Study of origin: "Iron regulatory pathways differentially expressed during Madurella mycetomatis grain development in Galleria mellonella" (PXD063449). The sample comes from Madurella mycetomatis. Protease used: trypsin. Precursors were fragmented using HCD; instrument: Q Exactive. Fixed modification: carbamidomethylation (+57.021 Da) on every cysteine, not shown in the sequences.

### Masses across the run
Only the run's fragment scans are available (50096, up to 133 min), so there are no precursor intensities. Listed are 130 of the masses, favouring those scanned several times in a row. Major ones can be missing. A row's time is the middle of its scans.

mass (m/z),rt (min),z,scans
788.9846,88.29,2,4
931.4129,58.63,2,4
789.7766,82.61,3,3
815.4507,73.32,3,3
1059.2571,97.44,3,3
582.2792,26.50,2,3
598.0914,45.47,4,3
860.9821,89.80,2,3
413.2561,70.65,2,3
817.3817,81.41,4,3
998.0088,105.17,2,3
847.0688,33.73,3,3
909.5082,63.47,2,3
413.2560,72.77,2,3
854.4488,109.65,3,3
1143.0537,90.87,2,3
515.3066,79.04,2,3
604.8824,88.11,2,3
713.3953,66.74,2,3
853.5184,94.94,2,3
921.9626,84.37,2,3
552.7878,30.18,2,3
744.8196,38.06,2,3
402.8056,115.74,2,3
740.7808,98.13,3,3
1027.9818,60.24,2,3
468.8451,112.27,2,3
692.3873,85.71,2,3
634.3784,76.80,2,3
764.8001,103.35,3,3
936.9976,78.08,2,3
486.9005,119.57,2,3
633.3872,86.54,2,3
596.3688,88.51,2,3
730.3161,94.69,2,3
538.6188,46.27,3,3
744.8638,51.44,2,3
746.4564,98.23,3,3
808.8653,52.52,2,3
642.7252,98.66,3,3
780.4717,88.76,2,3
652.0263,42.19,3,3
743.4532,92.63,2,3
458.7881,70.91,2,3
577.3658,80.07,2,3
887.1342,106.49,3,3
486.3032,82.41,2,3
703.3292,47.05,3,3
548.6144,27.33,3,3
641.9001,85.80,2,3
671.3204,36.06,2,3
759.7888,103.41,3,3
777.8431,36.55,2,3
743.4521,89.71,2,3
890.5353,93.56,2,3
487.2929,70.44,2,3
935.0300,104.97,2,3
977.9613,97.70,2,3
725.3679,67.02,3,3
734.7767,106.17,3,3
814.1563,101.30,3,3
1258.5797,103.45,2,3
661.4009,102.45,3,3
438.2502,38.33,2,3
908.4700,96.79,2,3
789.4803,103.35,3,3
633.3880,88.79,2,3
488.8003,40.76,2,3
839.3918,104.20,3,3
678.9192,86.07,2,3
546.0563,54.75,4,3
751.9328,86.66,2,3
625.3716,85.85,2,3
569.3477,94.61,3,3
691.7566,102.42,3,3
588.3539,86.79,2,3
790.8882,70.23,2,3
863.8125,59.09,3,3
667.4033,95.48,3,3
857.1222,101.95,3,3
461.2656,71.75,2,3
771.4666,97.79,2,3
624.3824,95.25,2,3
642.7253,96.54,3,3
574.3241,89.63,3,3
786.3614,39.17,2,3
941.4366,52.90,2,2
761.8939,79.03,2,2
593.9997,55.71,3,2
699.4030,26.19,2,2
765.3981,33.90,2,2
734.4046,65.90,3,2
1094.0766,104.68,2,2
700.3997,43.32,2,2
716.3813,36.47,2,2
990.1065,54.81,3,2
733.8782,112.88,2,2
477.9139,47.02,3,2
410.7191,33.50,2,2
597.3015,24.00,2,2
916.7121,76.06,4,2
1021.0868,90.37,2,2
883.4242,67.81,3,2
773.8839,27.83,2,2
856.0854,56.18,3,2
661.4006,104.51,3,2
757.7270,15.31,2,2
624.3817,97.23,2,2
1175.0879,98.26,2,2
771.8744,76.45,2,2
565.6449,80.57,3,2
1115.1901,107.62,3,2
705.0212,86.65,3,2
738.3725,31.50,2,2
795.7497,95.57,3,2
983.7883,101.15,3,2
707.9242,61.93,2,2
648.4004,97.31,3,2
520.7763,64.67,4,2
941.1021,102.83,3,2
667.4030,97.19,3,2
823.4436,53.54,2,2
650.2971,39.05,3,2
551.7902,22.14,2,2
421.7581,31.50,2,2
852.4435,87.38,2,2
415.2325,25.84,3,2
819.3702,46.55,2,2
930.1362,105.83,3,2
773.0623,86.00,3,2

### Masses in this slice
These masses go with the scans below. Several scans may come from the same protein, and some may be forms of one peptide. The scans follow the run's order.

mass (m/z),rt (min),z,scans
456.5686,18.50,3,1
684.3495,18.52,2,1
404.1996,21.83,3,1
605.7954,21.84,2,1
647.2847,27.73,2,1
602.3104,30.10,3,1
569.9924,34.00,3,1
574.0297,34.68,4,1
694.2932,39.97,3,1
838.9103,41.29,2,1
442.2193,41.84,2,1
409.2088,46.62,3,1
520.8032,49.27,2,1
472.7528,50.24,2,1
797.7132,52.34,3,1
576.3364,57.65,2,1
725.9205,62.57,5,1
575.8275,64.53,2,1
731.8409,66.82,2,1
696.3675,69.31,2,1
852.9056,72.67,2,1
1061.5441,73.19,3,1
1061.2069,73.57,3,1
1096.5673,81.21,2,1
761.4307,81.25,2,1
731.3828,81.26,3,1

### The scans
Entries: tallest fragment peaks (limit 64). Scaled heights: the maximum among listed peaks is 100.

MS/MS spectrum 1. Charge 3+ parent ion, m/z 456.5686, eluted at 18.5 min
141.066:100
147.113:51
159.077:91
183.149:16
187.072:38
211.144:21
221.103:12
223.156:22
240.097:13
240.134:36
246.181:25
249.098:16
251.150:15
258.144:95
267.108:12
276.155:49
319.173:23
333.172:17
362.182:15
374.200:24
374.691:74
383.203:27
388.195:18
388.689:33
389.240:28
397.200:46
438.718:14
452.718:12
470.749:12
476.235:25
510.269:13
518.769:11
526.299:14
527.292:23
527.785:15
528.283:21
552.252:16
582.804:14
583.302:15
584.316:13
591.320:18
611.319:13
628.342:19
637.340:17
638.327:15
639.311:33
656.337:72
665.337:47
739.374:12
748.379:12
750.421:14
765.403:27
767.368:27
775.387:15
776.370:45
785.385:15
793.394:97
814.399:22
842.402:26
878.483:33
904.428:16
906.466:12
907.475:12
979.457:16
Leading candidate: GEQLREEHIEK
Conf.: 99%
Other contenders: none found
Explained peaks:
mz,ion
147.113,y1
159.077,a2
187.072,b2
258.144,y2-H2O
276.155,y2
319.173,y5-H2O²⁺
389.240,y3
470.749,y7²⁺
526.299,y4
527.292,y8²⁺
552.252,internal REEH
582.804,y9-NH3²⁺
583.302,y9-NH3²⁺ iso1
584.316,b5
591.320,y9²⁺
842.402,b7
979.457,b8

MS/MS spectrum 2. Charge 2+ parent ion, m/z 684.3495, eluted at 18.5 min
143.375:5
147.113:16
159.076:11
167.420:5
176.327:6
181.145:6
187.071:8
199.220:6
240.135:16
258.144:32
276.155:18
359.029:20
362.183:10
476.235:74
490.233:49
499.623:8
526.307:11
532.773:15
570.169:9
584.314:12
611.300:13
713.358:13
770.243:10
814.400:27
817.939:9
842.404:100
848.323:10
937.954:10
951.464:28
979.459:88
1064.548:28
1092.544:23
Same neutral mass as scan 1, at another charge and at about the same time. The peaks in common include scan 1's b2, b5, b7, b8, y1 and y2.
Leading candidate: GEQLREEHIEK
Conf.: 98%
Other contenders: none found
Explained peaks:
mz,ion
147.113,y1
159.076,a2
187.071,b2
258.144,y2-H2O
276.155,y2
490.233,b8²⁺
584.314,b5
611.300,b10²⁺
713.358,b6
814.400,a7
842.404,b7
951.464,a8
979.459,b8
1064.548,a9
1092.544,b9

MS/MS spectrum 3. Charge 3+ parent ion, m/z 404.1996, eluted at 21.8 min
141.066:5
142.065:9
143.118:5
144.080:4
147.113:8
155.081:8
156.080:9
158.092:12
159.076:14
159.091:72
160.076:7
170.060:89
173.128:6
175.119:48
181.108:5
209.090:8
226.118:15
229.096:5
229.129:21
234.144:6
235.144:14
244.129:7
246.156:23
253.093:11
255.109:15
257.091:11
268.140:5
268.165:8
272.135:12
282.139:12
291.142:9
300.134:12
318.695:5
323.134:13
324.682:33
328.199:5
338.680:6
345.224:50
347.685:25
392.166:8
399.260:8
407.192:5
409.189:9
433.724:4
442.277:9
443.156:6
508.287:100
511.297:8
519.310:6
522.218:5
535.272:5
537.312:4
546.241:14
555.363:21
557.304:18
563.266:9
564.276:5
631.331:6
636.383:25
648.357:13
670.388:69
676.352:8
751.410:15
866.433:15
Leading candidate: WSADDKYVAR
Conf.: 99%
Other contenders: none found
Explained peaks:
mz,ion
158.092,y1-NH3
159.091,immonium W
175.119,y1
229.129,y2-NH3
246.156,y2
318.695,y5²⁺
328.199,y3-NH3
345.224,y3
407.192,internal DKY
433.724,y7²⁺
508.287,y4
522.218,internal DDKY
636.383,y5
751.410,y6
866.433,y7

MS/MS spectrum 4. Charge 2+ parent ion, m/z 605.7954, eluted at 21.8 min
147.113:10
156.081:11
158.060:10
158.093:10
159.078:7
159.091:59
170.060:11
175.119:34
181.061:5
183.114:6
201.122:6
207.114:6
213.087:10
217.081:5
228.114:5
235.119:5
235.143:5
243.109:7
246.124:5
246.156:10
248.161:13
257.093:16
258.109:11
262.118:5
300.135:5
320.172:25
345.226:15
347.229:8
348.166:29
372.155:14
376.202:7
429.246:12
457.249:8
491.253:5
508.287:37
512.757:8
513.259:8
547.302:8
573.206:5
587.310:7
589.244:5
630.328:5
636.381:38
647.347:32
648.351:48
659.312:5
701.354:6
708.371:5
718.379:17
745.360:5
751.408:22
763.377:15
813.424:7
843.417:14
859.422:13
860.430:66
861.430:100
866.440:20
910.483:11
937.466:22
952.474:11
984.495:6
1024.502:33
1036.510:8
The same neutral mass as scan 3, at another charge and at about the same time. The peaks in common include scan 3's y1, y2, y3, y4, y5, y6 and y7.
Leading candidate: WSADDKYVAR
Conf.: 99%
Other contenders: none found
Explained peaks:
mz,ion
158.093,y1-NH3
159.091,immonium W
175.119,y1
246.124,a2
246.156,y2
345.226,y3
376.202,y6²⁺
491.253,y4-NH3
508.287,y4
512.757,y9²⁺
513.259,y9²⁺ iso1
636.381,y5
751.408,y6
866.440,y7
937.466,y8
1024.502,y9

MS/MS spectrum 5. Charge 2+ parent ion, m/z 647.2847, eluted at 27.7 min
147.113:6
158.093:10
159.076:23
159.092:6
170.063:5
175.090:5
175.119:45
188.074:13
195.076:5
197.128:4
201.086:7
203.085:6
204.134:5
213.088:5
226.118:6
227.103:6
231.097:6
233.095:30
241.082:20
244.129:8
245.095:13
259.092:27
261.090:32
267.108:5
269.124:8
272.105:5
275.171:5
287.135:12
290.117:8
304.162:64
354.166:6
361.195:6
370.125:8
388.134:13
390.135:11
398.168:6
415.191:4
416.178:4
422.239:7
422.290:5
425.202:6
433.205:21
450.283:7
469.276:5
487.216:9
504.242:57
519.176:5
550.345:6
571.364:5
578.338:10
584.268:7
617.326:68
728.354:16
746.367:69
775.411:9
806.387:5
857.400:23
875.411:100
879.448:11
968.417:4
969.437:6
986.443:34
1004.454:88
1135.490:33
Leading candidate: SAMEEELAEER
Conf.: 99%
Other contenders: none found
Explained peaks:
mz,ion
158.093,y1-NH3
159.076,b2
175.090,internal AM-CO
175.119,y1
201.086,internal AE
203.085,internal AM
231.097,internal EE-CO
233.095,internal ME-CO
241.082,internal EE-H2O
259.092,internal EE
261.090,internal ME
272.105,b3-H2O
287.135,y2-NH3
290.117,b3
304.162,y2
370.125,internal EEE-H2O
388.134,internal EEE
390.135,internal MEE
415.191,y3-H2O
416.178,y3-NH3
433.205,y3
487.216,y4-NH3
504.242,y4
519.176,internal MEEE
617.326,y5
728.354,y6-H2O
746.367,y6
857.400,y7-H2O
875.411,y7
986.443,y8-H2O
1004.454,y8
1135.490,y9

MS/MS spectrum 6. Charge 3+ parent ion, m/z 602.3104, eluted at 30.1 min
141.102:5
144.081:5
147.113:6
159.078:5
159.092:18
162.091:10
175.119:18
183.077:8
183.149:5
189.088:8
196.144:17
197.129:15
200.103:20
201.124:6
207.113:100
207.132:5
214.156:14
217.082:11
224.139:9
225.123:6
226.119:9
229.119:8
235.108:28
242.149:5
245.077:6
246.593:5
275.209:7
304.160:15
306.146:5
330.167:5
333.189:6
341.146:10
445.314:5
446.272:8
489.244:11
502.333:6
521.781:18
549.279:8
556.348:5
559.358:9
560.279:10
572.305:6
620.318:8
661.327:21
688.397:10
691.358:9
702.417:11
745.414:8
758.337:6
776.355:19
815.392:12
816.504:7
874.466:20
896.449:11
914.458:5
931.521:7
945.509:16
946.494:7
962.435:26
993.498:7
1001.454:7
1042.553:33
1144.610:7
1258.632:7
Leading candidate: SFAQLDTPAGDEQGLKK
Conf.: 90%
Other contenders: none found
Explained peaks:
mz,ion
147.113,y1
207.113,a2
226.119,internal PAG
235.108,b2
275.209,y2
306.146,b3
330.167,internal LDT
341.146,internal PAGD
445.314,y4
521.781,y10²⁺
556.348,y5-NH3
572.305,y11²⁺
702.417,y6
874.466,y8
945.509,y9
1042.553,y10
1258.632,y12

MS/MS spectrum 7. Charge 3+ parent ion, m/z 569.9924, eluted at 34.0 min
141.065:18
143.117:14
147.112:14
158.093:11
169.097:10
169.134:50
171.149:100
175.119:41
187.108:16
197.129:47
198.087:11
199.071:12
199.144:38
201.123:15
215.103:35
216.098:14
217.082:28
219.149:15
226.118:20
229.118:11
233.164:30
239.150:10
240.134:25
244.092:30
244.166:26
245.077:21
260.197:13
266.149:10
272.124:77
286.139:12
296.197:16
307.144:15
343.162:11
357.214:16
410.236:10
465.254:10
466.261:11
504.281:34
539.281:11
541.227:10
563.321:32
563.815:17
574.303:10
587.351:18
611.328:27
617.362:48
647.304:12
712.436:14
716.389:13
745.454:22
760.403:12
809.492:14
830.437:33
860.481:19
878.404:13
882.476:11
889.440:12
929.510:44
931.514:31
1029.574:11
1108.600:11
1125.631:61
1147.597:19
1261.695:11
Leading candidate: VVVDGLPVVNESQKPK
Conf.: 99%
Other contenders: none found
Explained peaks:
mz,ion
147.112,y1
171.149,a2
199.144,b2
244.166,y2
272.124,internal VDG
286.139,internal DGL
296.197,internal PVV
343.162,internal VNE
465.254,y8²⁺
539.281,internal PVVNE
563.321,y10²⁺
587.351,y5
716.389,y6
830.437,y7
929.510,y8
1108.600,y10-NH3
1125.631,y10

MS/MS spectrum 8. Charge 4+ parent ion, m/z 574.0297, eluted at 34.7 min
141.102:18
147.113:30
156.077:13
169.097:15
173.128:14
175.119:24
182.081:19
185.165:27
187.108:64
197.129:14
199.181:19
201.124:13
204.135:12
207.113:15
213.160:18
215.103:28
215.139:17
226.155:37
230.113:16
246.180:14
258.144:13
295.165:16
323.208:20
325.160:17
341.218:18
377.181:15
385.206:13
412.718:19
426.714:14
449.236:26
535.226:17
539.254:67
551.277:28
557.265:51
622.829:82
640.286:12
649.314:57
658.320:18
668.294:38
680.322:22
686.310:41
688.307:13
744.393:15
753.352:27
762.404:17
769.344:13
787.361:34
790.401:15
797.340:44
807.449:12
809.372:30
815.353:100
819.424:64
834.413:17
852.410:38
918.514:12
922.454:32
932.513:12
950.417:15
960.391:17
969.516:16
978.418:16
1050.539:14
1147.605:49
Leading candidate: EGRVDEEYAPPKIEEFQEK
Conf.: 99%
Other contenders: none found
Explained peaks:
mz,ion
141.102,internal AP-CO
147.113,y1
169.097,internal AP
187.108,internal VD-CO
215.103,internal VD
226.155,internal PK
258.144,y2-H2O
323.208,internal PPK
325.160,b3-H2O
539.254,b5-H2O
551.277,y4
557.265,b5
622.829,y10²⁺
668.294,b6-H2O
680.322,y5
686.310,b6
744.393,internal PKIEEF
787.361,a7
797.340,b7-H2O
809.372,y6
815.353,b7
922.454,y7
950.417,a8
960.391,b8-H2O
978.418,b8
1050.539,y8
1147.605,y9

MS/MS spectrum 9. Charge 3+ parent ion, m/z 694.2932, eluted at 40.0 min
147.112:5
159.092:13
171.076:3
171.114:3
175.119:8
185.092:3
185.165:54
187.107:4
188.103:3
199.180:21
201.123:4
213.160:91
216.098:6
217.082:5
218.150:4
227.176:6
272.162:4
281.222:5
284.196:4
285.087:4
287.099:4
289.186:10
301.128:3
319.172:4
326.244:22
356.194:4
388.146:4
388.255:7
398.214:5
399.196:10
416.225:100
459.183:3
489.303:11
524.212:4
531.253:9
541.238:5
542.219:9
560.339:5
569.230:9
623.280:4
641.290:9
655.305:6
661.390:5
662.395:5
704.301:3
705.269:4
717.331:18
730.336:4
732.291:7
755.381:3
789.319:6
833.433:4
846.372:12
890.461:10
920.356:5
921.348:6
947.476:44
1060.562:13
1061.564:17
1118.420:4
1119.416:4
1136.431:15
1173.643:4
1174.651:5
Leading candidate: NTSEHYGMTDVEWDPSGR
Conf.: 99%
Other contenders: none found
Explained peaks:
mz,ion
159.092,immonium W
175.119,y1
188.103,a2
216.098,b2
319.172,y3
398.214,y4-H2O
399.196,y4-NH3
416.225,y4
531.253,y5
541.238,a5
569.230,b5
704.301,a6
717.331,y6
732.291,b6
789.319,b7
846.372,y7
920.356,b8
1118.420,b10-H2O
1119.416,b10-H2O iso1
1136.431,b10

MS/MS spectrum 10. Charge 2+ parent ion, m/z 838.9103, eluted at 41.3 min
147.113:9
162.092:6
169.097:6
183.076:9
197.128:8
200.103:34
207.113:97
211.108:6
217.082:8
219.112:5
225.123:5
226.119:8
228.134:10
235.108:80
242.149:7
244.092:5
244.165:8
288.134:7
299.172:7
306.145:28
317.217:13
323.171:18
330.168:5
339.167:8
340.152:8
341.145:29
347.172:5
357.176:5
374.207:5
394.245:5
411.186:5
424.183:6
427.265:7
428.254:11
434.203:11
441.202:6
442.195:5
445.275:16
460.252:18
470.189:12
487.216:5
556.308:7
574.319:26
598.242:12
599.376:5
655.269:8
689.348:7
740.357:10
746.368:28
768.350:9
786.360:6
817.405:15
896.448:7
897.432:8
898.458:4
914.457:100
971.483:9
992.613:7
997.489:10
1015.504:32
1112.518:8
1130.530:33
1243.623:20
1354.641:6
Against scan 6, this peptide measures about 128.10 Da lighter. The peaks in common include that scan's b2, b3 and y1. Moved by the same mass: that scan's y4 to 317.217 (y3 here), y6 to 574.319 (y5 here), y8 to 746.368 (y7 here), y9 to 817.405 (y8 here), y10 to 914.457 (y9 here).
Leading candidate: SFAQLDTPAGDEQGLK
Conf.: 99%
Other contenders: none found
Explained peaks:
mz,ion
147.113,y1
169.097,internal PA
200.103,internal AQ
207.113,a2
217.082,internal DT
219.112,internal FA
226.119,internal PAG
235.108,b2
242.149,internal QL
244.092,internal AGD
288.134,b3-H2O
299.172,internal QGL
306.145,b3
317.217,y3
330.168,internal LDT
341.145,internal PAGD
347.172,internal FAQ
357.176,internal QLD
427.265,y4-H2O
428.254,y4-NH3
434.203,b4
445.275,y4
460.252,internal FAQL
470.189,internal PAGDE
556.308,y5-H2O
574.319,y5
689.348,y6
746.368,y7
817.405,y8
896.448,y9-H2O
897.432,y9-NH3
914.457,y9
997.489,y10-H2O
1015.504,y10
1112.518,y11-H2O
1130.530,y11
1243.623,y12
1354.641,y13-NH3

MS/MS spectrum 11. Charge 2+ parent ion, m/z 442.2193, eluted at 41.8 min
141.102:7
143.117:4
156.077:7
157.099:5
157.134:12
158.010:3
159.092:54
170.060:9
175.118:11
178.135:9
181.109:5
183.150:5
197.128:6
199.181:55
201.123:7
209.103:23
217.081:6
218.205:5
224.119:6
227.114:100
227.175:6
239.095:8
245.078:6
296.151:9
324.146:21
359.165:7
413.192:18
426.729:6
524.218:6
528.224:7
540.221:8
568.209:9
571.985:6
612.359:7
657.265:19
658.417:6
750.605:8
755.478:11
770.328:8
Leading candidate: LLDEWHA
Conf.: 80%
Other contenders: none found
Explained peaks:
mz,ion
159.092,immonium W
199.181,a2
209.103,y2-H2O
217.081,internal DE-CO
227.114,y2
227.175,b2
245.078,internal DE
296.151,internal WH-CO
324.146,internal WH
413.192,y3
524.218,y4-H2O
657.265,y5

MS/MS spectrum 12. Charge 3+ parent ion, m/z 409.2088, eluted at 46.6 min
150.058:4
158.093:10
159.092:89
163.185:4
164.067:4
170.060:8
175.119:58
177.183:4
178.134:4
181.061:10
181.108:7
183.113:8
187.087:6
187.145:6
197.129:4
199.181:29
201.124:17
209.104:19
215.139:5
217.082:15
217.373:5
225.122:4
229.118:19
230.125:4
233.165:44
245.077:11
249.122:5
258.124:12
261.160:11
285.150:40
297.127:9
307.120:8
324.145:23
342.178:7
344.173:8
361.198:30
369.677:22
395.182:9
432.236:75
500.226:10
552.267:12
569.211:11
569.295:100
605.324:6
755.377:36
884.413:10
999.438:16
Leading candidate: LLDEWHAWR
Conf.: 99%
Other contenders: none found
Explained peaks:
mz,ion
158.093,y1-NH3
159.092,immonium W
175.119,y1
181.108,internal HA-CO
199.181,a2
201.124,internal LD-CO
209.104,internal HA
217.082,internal DE-CO
229.118,internal LD
245.077,internal DE
258.124,internal AW
285.150,y4²⁺
324.145,internal WH
344.173,y2-NH3
361.198,y2
369.677,y5-NH3²⁺
395.182,internal WHA
432.236,y3
500.226,y7²⁺
552.267,y4-NH3
569.295,y4
755.377,y5
884.413,y6
999.438,y7

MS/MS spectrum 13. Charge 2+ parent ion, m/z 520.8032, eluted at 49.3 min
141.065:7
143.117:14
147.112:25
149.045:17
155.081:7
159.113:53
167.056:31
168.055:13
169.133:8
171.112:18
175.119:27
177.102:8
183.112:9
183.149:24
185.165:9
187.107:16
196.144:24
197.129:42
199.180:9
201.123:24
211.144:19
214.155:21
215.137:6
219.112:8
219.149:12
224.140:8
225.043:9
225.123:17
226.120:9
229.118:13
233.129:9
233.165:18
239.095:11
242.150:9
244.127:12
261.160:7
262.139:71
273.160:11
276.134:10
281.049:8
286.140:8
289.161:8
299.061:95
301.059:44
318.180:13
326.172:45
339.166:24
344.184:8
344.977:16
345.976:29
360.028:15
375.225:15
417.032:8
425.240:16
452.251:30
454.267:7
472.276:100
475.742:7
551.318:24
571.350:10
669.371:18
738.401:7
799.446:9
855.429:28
Leading candidate: QLDLVPLDK
Conf.: 99%
Other contenders: none found
Explained peaks:
mz,ion
147.112,y1
214.155,a2
224.140,b2-H2O
225.123,b2-NH3
242.150,b2
244.127,y2-H2O
262.139,y2
326.172,internal PLD
339.166,b3-H2O
375.225,y3
425.240,internal DLVP
452.251,b4-H2O
454.267,y4-H2O
472.276,y4
551.318,b5-H2O
571.350,y5
799.446,y7

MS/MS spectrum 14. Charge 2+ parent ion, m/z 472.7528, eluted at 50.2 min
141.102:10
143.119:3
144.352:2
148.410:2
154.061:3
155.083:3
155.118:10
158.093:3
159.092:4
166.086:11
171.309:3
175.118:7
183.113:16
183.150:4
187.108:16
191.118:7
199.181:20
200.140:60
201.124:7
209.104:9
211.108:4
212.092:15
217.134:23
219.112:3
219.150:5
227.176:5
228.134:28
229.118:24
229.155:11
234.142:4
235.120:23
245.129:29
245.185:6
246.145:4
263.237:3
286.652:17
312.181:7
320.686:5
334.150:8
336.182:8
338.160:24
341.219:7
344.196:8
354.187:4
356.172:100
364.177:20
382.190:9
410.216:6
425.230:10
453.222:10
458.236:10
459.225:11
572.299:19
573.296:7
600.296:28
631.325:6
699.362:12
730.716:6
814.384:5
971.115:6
Leading candidate: FAHPFVNL
Conf.: 95%
Other contenders: none found
Explained peaks:
mz,ion
191.118,a2
219.112,b2
228.134,y2-H2O
229.118,y2-NH3
246.145,y2
338.160,b3-H2O
344.196,internal PFV
356.172,b3
382.190,internal HPF
425.230,a4
453.222,b4
572.299,a5
600.296,b5
699.362,b6

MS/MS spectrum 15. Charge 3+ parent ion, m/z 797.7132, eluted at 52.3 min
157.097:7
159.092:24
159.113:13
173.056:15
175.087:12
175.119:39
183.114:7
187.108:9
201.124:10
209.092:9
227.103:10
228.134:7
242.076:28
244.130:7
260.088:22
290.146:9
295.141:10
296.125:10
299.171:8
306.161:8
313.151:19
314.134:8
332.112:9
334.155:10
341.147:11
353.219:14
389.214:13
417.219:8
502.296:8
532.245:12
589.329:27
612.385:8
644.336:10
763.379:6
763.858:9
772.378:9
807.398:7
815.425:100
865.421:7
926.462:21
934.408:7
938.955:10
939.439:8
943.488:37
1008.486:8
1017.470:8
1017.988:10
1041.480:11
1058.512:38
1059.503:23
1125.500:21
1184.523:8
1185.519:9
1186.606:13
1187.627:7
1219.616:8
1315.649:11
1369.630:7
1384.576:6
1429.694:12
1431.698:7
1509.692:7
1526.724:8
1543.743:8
Leading candidate: GDSVGVFWNNEKDQPESIVDR
Conf.: 99%
Other contenders: none found
Explained peaks:
mz,ion
157.097,internal VG
159.092,immonium W
159.113,internal SV-CO
173.056,b2
175.119,y1
183.114,internal SI-H2O
187.108,internal SV
201.124,internal SI
209.092,internal PE-H2O
227.103,internal PE
242.076,b3-H2O
244.130,internal KD
260.088,b3
290.146,y2
296.125,internal PES-H2O
306.161,internal FW-CO
314.134,internal PES
334.155,internal FW
341.147,b4-H2O
389.214,y3
502.296,y4
589.329,y5
763.858,y13-NH3²⁺
772.378,y13²⁺
815.425,y7
926.462,y8-NH3
943.488,y8
1008.486,y17-NH3²⁺
1041.480,y9-NH3
1058.512,y9
1186.606,y10
1315.649,y11
1429.694,y12
1543.743,y13

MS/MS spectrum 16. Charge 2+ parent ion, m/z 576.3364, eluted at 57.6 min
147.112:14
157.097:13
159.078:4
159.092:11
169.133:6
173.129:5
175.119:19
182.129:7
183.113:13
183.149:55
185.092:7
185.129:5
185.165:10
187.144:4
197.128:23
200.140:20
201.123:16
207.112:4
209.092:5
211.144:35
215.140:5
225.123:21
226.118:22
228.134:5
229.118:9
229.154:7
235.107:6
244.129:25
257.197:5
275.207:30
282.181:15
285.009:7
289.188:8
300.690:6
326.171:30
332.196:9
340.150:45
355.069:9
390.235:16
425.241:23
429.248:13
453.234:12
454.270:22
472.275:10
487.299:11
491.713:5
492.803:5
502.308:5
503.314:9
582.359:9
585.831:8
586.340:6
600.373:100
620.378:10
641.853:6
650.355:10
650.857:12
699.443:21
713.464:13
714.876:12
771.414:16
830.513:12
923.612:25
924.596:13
Leading candidate: (pyro)-QLDLVPLDKK
Conf.: 99%
Other contenders: none found
Explained peaks:
mz,ion
147.112,y1
197.128,a2
207.112,b2-H2O
225.123,b2
257.197,y2-H2O
275.207,y2
300.690,y5²⁺
326.171,internal PLD
340.150,b3
390.235,y3
425.241,a4
453.234,b4
503.314,y4
582.359,y5-H2O
600.373,y5
699.443,y6

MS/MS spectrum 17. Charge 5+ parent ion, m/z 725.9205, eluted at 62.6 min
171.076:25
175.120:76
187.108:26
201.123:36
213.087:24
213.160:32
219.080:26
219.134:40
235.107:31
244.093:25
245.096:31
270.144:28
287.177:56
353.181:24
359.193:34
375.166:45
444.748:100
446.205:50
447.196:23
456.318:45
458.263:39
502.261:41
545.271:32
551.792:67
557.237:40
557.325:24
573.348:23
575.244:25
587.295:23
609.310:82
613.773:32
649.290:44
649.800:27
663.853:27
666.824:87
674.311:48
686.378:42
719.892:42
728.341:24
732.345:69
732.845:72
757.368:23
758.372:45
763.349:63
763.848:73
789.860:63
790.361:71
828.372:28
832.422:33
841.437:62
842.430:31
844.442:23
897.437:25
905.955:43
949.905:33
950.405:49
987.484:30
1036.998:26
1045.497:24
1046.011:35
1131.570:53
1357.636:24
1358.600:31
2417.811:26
Leading candidate: APSFDHLREEDLDEEDFDMDDVDISDLRER picked at isotope +2
Conf.: 90%
Other contenders: none found
Explained peaks:
mz,ion
175.120,y1
287.177,y4²⁺
444.748,y7²⁺
502.261,y8²⁺
551.792,y9²⁺
573.348,y4
609.310,y10²⁺
649.290,b11²⁺
666.824,y11²⁺
732.345,y12²⁺
732.845,y12²⁺ iso1
758.372,y6-NH3
763.349,b13²⁺
763.848,b13²⁺ iso1
789.860,y13²⁺
790.361,y13²⁺ iso1
949.905,b16²⁺
950.405,b24³⁺

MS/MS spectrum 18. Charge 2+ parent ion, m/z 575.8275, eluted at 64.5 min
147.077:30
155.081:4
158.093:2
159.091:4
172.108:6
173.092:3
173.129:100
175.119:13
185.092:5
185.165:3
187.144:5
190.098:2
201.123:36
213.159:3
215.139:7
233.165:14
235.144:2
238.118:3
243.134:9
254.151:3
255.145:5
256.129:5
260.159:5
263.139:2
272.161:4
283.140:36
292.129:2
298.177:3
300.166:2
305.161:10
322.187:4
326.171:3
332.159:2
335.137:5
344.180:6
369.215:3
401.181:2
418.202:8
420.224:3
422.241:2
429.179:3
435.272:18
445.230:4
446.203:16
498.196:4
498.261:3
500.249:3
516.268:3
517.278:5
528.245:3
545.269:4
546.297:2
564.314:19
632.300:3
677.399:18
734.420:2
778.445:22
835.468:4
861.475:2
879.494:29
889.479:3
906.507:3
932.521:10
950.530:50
Leading candidate: SLATTLEIFR
Conf.: 99%
Other contenders: none found
Explained peaks:
mz,ion
155.081,internal AT-H2O
158.093,y1-NH3
173.092,internal AT
173.129,a2
175.119,y1
187.144,internal TL-CO
201.123,b2
215.139,internal TL
243.134,internal LE
254.151,b3-H2O
272.161,b3
305.161,y2-NH3
322.187,y2
326.171,internal TLE-H2O
344.180,internal TLE
435.272,y3
445.230,internal TTLE
564.314,y4
677.399,y5
778.445,y6
861.475,y7-H2O
879.494,y7
932.521,y8-H2O
950.530,y8

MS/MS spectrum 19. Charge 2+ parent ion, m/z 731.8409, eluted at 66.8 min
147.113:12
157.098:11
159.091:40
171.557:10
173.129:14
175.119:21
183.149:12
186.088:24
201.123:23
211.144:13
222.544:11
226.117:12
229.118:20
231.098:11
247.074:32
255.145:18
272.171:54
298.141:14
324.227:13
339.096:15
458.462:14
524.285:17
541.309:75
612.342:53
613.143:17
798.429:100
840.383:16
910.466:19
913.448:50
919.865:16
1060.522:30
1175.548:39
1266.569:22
Leading candidate: GVMDFDWAPATPR
Conf.: 99%
Other contenders: none found
Explained peaks:
mz,ion
157.098,b2
159.091,immonium W
175.119,y1
247.074,internal MD
255.145,y2-NH3
272.171,y2
524.285,y5-NH3
541.309,y5
612.342,y6
798.429,y7
913.448,y8
1060.522,y9
1175.548,y10

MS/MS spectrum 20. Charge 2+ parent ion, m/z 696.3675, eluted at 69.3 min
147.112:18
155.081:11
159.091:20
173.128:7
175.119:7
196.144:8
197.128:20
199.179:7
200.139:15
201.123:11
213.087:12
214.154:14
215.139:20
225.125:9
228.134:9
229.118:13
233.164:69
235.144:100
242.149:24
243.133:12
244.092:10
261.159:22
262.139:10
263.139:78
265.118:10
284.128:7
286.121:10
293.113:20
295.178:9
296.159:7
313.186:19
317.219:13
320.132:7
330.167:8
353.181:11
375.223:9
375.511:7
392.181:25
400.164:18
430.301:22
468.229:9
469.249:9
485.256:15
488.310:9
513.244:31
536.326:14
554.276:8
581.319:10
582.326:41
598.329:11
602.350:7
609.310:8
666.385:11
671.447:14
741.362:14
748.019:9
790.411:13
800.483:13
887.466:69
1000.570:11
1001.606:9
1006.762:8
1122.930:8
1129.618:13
Leading candidate: VYELPGMNLLDK
Conf.: 99%
Other contenders: none found
Explained peaks:
mz,ion
147.112,y1
235.144,a2
262.139,y2
263.139,b2
286.121,internal PGM
375.223,y3
392.181,b3
400.164,internal PGMN
488.310,y4
513.244,internal PGMNL
602.350,y5
790.411,y7
887.466,y8

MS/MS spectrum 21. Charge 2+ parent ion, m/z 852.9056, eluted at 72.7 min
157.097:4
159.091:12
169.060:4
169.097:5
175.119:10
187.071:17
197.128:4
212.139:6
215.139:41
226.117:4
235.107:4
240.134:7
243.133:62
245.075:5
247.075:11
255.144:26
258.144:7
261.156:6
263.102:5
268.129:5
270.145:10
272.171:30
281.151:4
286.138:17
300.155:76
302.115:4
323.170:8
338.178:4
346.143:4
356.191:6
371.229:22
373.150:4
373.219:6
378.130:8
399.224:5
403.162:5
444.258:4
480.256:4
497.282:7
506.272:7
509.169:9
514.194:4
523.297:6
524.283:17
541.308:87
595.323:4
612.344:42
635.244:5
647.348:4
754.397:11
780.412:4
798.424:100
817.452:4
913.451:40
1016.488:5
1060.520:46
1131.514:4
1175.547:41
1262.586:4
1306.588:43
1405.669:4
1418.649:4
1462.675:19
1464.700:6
Against scan 19, the neutral mass is about 242.13 Da heavier. The peaks in common include that scan's y1, y2, y5, y6, y7, y8, y9 and y10. Moved by the same mass: scan 19's b2 to 399.224 (b4 here).
Leading candidate: IEGVMDFDWAPATPR
Conf.: 99%
Other contenders: none found
Explained peaks:
mz,ion
157.097,internal GV
159.091,immonium W
169.060,internal EG-H2O
169.097,internal AP
175.119,y1
187.071,internal EG
215.139,a2
235.107,internal DF-CO
240.134,internal APA
243.133,b2
247.075,internal MD
255.144,y2-NH3
263.102,internal DF
268.129,internal EGV-H2O
270.145,internal PAT
272.171,y2
286.138,internal EGV
300.155,b3
302.115,internal DW
346.143,internal VMD
356.191,y3-NH3
371.229,a4
373.150,internal DWA
373.219,y3
378.130,internal DFD
399.224,b4
403.162,internal GVMD
444.258,y4
509.169,internal MDFD
523.297,y5-H2O
524.283,y5-NH3
541.308,y5
595.323,y6-NH3
612.344,y6
780.412,y7-H2O
798.424,y7
913.451,y8
1060.520,y9
1175.547,y10
1306.588,y11
1462.675,y13

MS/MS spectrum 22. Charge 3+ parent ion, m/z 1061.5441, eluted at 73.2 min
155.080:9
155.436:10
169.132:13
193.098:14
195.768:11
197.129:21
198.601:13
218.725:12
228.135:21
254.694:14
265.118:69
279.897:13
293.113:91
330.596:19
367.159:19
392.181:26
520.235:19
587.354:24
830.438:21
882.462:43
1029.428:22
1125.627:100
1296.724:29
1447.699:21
Leading candidate: YEVQLEQGYDTFVVVDGLPVVNESQKPK picked at isotope +2
Conf.: 60%
Other contenders: none found
Explained peaks:
mz,ion
169.132,internal PV-CO
197.129,internal PV
228.135,internal VQ
265.118,a2
293.113,b2
392.181,b3
520.235,b4
587.354,y5
830.438,y7
1125.627,y10

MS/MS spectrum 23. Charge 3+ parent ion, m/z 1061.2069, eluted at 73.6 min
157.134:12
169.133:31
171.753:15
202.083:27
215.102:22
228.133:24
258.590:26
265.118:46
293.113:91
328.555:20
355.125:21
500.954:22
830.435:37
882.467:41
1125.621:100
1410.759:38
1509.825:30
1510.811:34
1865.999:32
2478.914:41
Leading candidate: YEVQLEQGYDTFVVVDGLPVVNESQKPK picked at isotope +1
Conf.: 55%
Other contenders: none found
Explained peaks:
mz,ion
215.102,internal VD
228.133,internal VQ
265.118,a2
293.113,b2
830.435,y7
1125.621,y10
1410.759,y13
1509.825,y14

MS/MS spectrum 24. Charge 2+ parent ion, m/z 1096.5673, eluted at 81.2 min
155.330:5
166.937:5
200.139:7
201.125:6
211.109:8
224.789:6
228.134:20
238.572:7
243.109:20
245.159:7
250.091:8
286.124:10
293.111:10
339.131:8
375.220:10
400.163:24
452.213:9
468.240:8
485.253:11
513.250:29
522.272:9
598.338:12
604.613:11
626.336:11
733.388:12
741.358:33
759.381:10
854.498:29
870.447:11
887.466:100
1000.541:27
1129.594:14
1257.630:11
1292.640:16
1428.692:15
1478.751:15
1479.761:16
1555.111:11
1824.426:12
Leading candidate: LNQGTSISVYELPGMNLLDK
Conf.: 90%
Other contenders: none found
Explained peaks:
mz,ion
200.139,a2
201.125,internal SI
211.109,b2-NH3
228.134,b2
243.109,internal NQ
293.111,internal YE
375.220,y3
400.163,internal PGMN
513.250,internal PGMNL
733.388,y6
870.447,y8-NH3
887.466,y8
1000.541,y9
1129.594,y10
1292.640,y11
1478.751,y13
1479.761,y13 iso1

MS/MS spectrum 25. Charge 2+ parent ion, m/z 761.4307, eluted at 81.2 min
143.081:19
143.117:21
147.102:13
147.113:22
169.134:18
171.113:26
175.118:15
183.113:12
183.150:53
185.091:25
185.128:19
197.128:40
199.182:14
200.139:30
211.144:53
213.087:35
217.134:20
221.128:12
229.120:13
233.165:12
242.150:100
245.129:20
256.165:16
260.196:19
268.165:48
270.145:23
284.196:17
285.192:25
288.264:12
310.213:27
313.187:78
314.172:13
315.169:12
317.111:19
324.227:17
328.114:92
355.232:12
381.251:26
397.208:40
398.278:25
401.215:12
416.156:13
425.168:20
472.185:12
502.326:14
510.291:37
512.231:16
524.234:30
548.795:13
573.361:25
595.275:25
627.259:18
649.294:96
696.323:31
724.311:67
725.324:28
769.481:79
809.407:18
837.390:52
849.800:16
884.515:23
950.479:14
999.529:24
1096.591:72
Leading candidate: AALGLPDDPVAELLK
Conf.: 99%
Other contenders: none found
Explained peaks:
mz,ion
143.081,b2
147.113,y1
242.150,internal ALG
256.165,b3
260.196,y2
268.165,internal GLP
284.196,internal LGL
285.192,a4
313.187,b4
314.172,internal AEL
328.114,internal PDD
355.232,internal ALGL
381.251,internal LGLP
397.208,internal PVAE
425.168,internal PDDP
502.326,y4
510.291,internal PVAEL
524.234,internal PDDPV
548.795,y10²⁺
573.361,y5
595.275,internal PDDPVA
769.481,y7
884.515,y8
999.529,y9
1096.591,y10

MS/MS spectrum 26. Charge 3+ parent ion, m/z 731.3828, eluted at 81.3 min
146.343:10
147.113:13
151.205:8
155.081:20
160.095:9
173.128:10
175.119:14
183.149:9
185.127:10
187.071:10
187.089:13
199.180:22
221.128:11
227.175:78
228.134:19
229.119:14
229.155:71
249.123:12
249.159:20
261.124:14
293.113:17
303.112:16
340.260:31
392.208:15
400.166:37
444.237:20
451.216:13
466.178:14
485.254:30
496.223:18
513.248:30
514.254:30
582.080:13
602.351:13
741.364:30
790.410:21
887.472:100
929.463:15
Relative to scan 20, this peptide measures about 800.41 Da heavier. Recurring here: scan 20's y1, y5, y7 and y8.
Leading candidate: LNQGTSISVYELPGMNLLDK
Conf.: 90%
Other contenders: none found
Explained peaks:
mz,ion
147.113,y1
228.134,b2
303.112,internal GMN
400.166,internal PGMN
444.237,y8²⁺
513.248,internal PGMNL
514.254,b5
602.351,y5
790.410,y7
887.472,y8

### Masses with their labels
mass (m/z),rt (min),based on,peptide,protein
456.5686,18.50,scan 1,GEQLREEHIEK,PRT1
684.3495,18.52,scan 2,GEQLREEHIEK,PRT1
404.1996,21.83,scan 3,WSADDKYVAR,PRT1
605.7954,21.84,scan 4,WSADDKYVAR,PRT1
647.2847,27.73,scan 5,SAMEEELAEER,PRT1
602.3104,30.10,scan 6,SFAQLDTPAGDEQGLKK,PRT1
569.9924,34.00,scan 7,VVVDGLPVVNESQKPK,PRT1
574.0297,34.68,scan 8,EGRVDEEYAPPKIEEFQEK,PRT1
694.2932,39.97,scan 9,NTSEHYGMTDVEWDPSGR,PRT1
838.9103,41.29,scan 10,SFAQLDTPAGDEQGLK,PRT1
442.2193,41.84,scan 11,LLDEWHA (uncertain),"PRT1, if the peptide is right"
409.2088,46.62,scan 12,LLDEWHAWR,PRT1
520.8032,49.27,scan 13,QLDLVPLDK,PRT1
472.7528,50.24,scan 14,FAHPFVNL,PRT1
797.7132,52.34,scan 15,GDSVGVFWNNEKDQPESIVDR,PRT1
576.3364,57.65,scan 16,(pyro)-QLDLVPLDKK,PRT1
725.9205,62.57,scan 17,APSFDHLREEDLDEEDFDMDDVDISDLRER picked at isotope +2,PRT1
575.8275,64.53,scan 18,SLATTLEIFR,PRT1
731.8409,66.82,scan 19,GVMDFDWAPATPR,PRT1
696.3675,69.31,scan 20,VYELPGMNLLDK,PRT1
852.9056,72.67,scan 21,IEGVMDFDWAPATPR,PRT1
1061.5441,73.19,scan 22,YEVQLEQGYDTFVVVDGLPVVNESQKPK picked at isotope +2 (uncertain),"PRT1, if the peptide is right"
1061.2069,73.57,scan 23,YEVQLEQGYDTFVVVDGLPVVNESQKPK picked at isotope +1 (uncertain),"PRT1, if the peptide is right"
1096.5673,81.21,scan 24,LNQGTSISVYELPGMNLLDK,PRT1
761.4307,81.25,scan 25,AALGLPDDPVAELLK,PRT1
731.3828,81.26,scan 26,LNQGTSISVYELPGMNLLDK,PRT1

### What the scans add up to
- Scans 1, 2, 3, 4, 5, 6, 7, 8, 9, 10, 12, 13, 14, 15, 16, 17, 18, 19, 20, 21, 24, 25 and 26: 20 peptides of Eukaryotic translation initiation factor 3 subunit B (PRT1, A0A175VUQ0). These scans cover residues 2-31, 44-59, 109-118, 135-153, 176-196, 235-242, 292-308, 319-348, 353-367, 438-447, 575-592, 616-626 and 681-715 of its 746 residues. Scans 11, 22 and 23 may belong here too.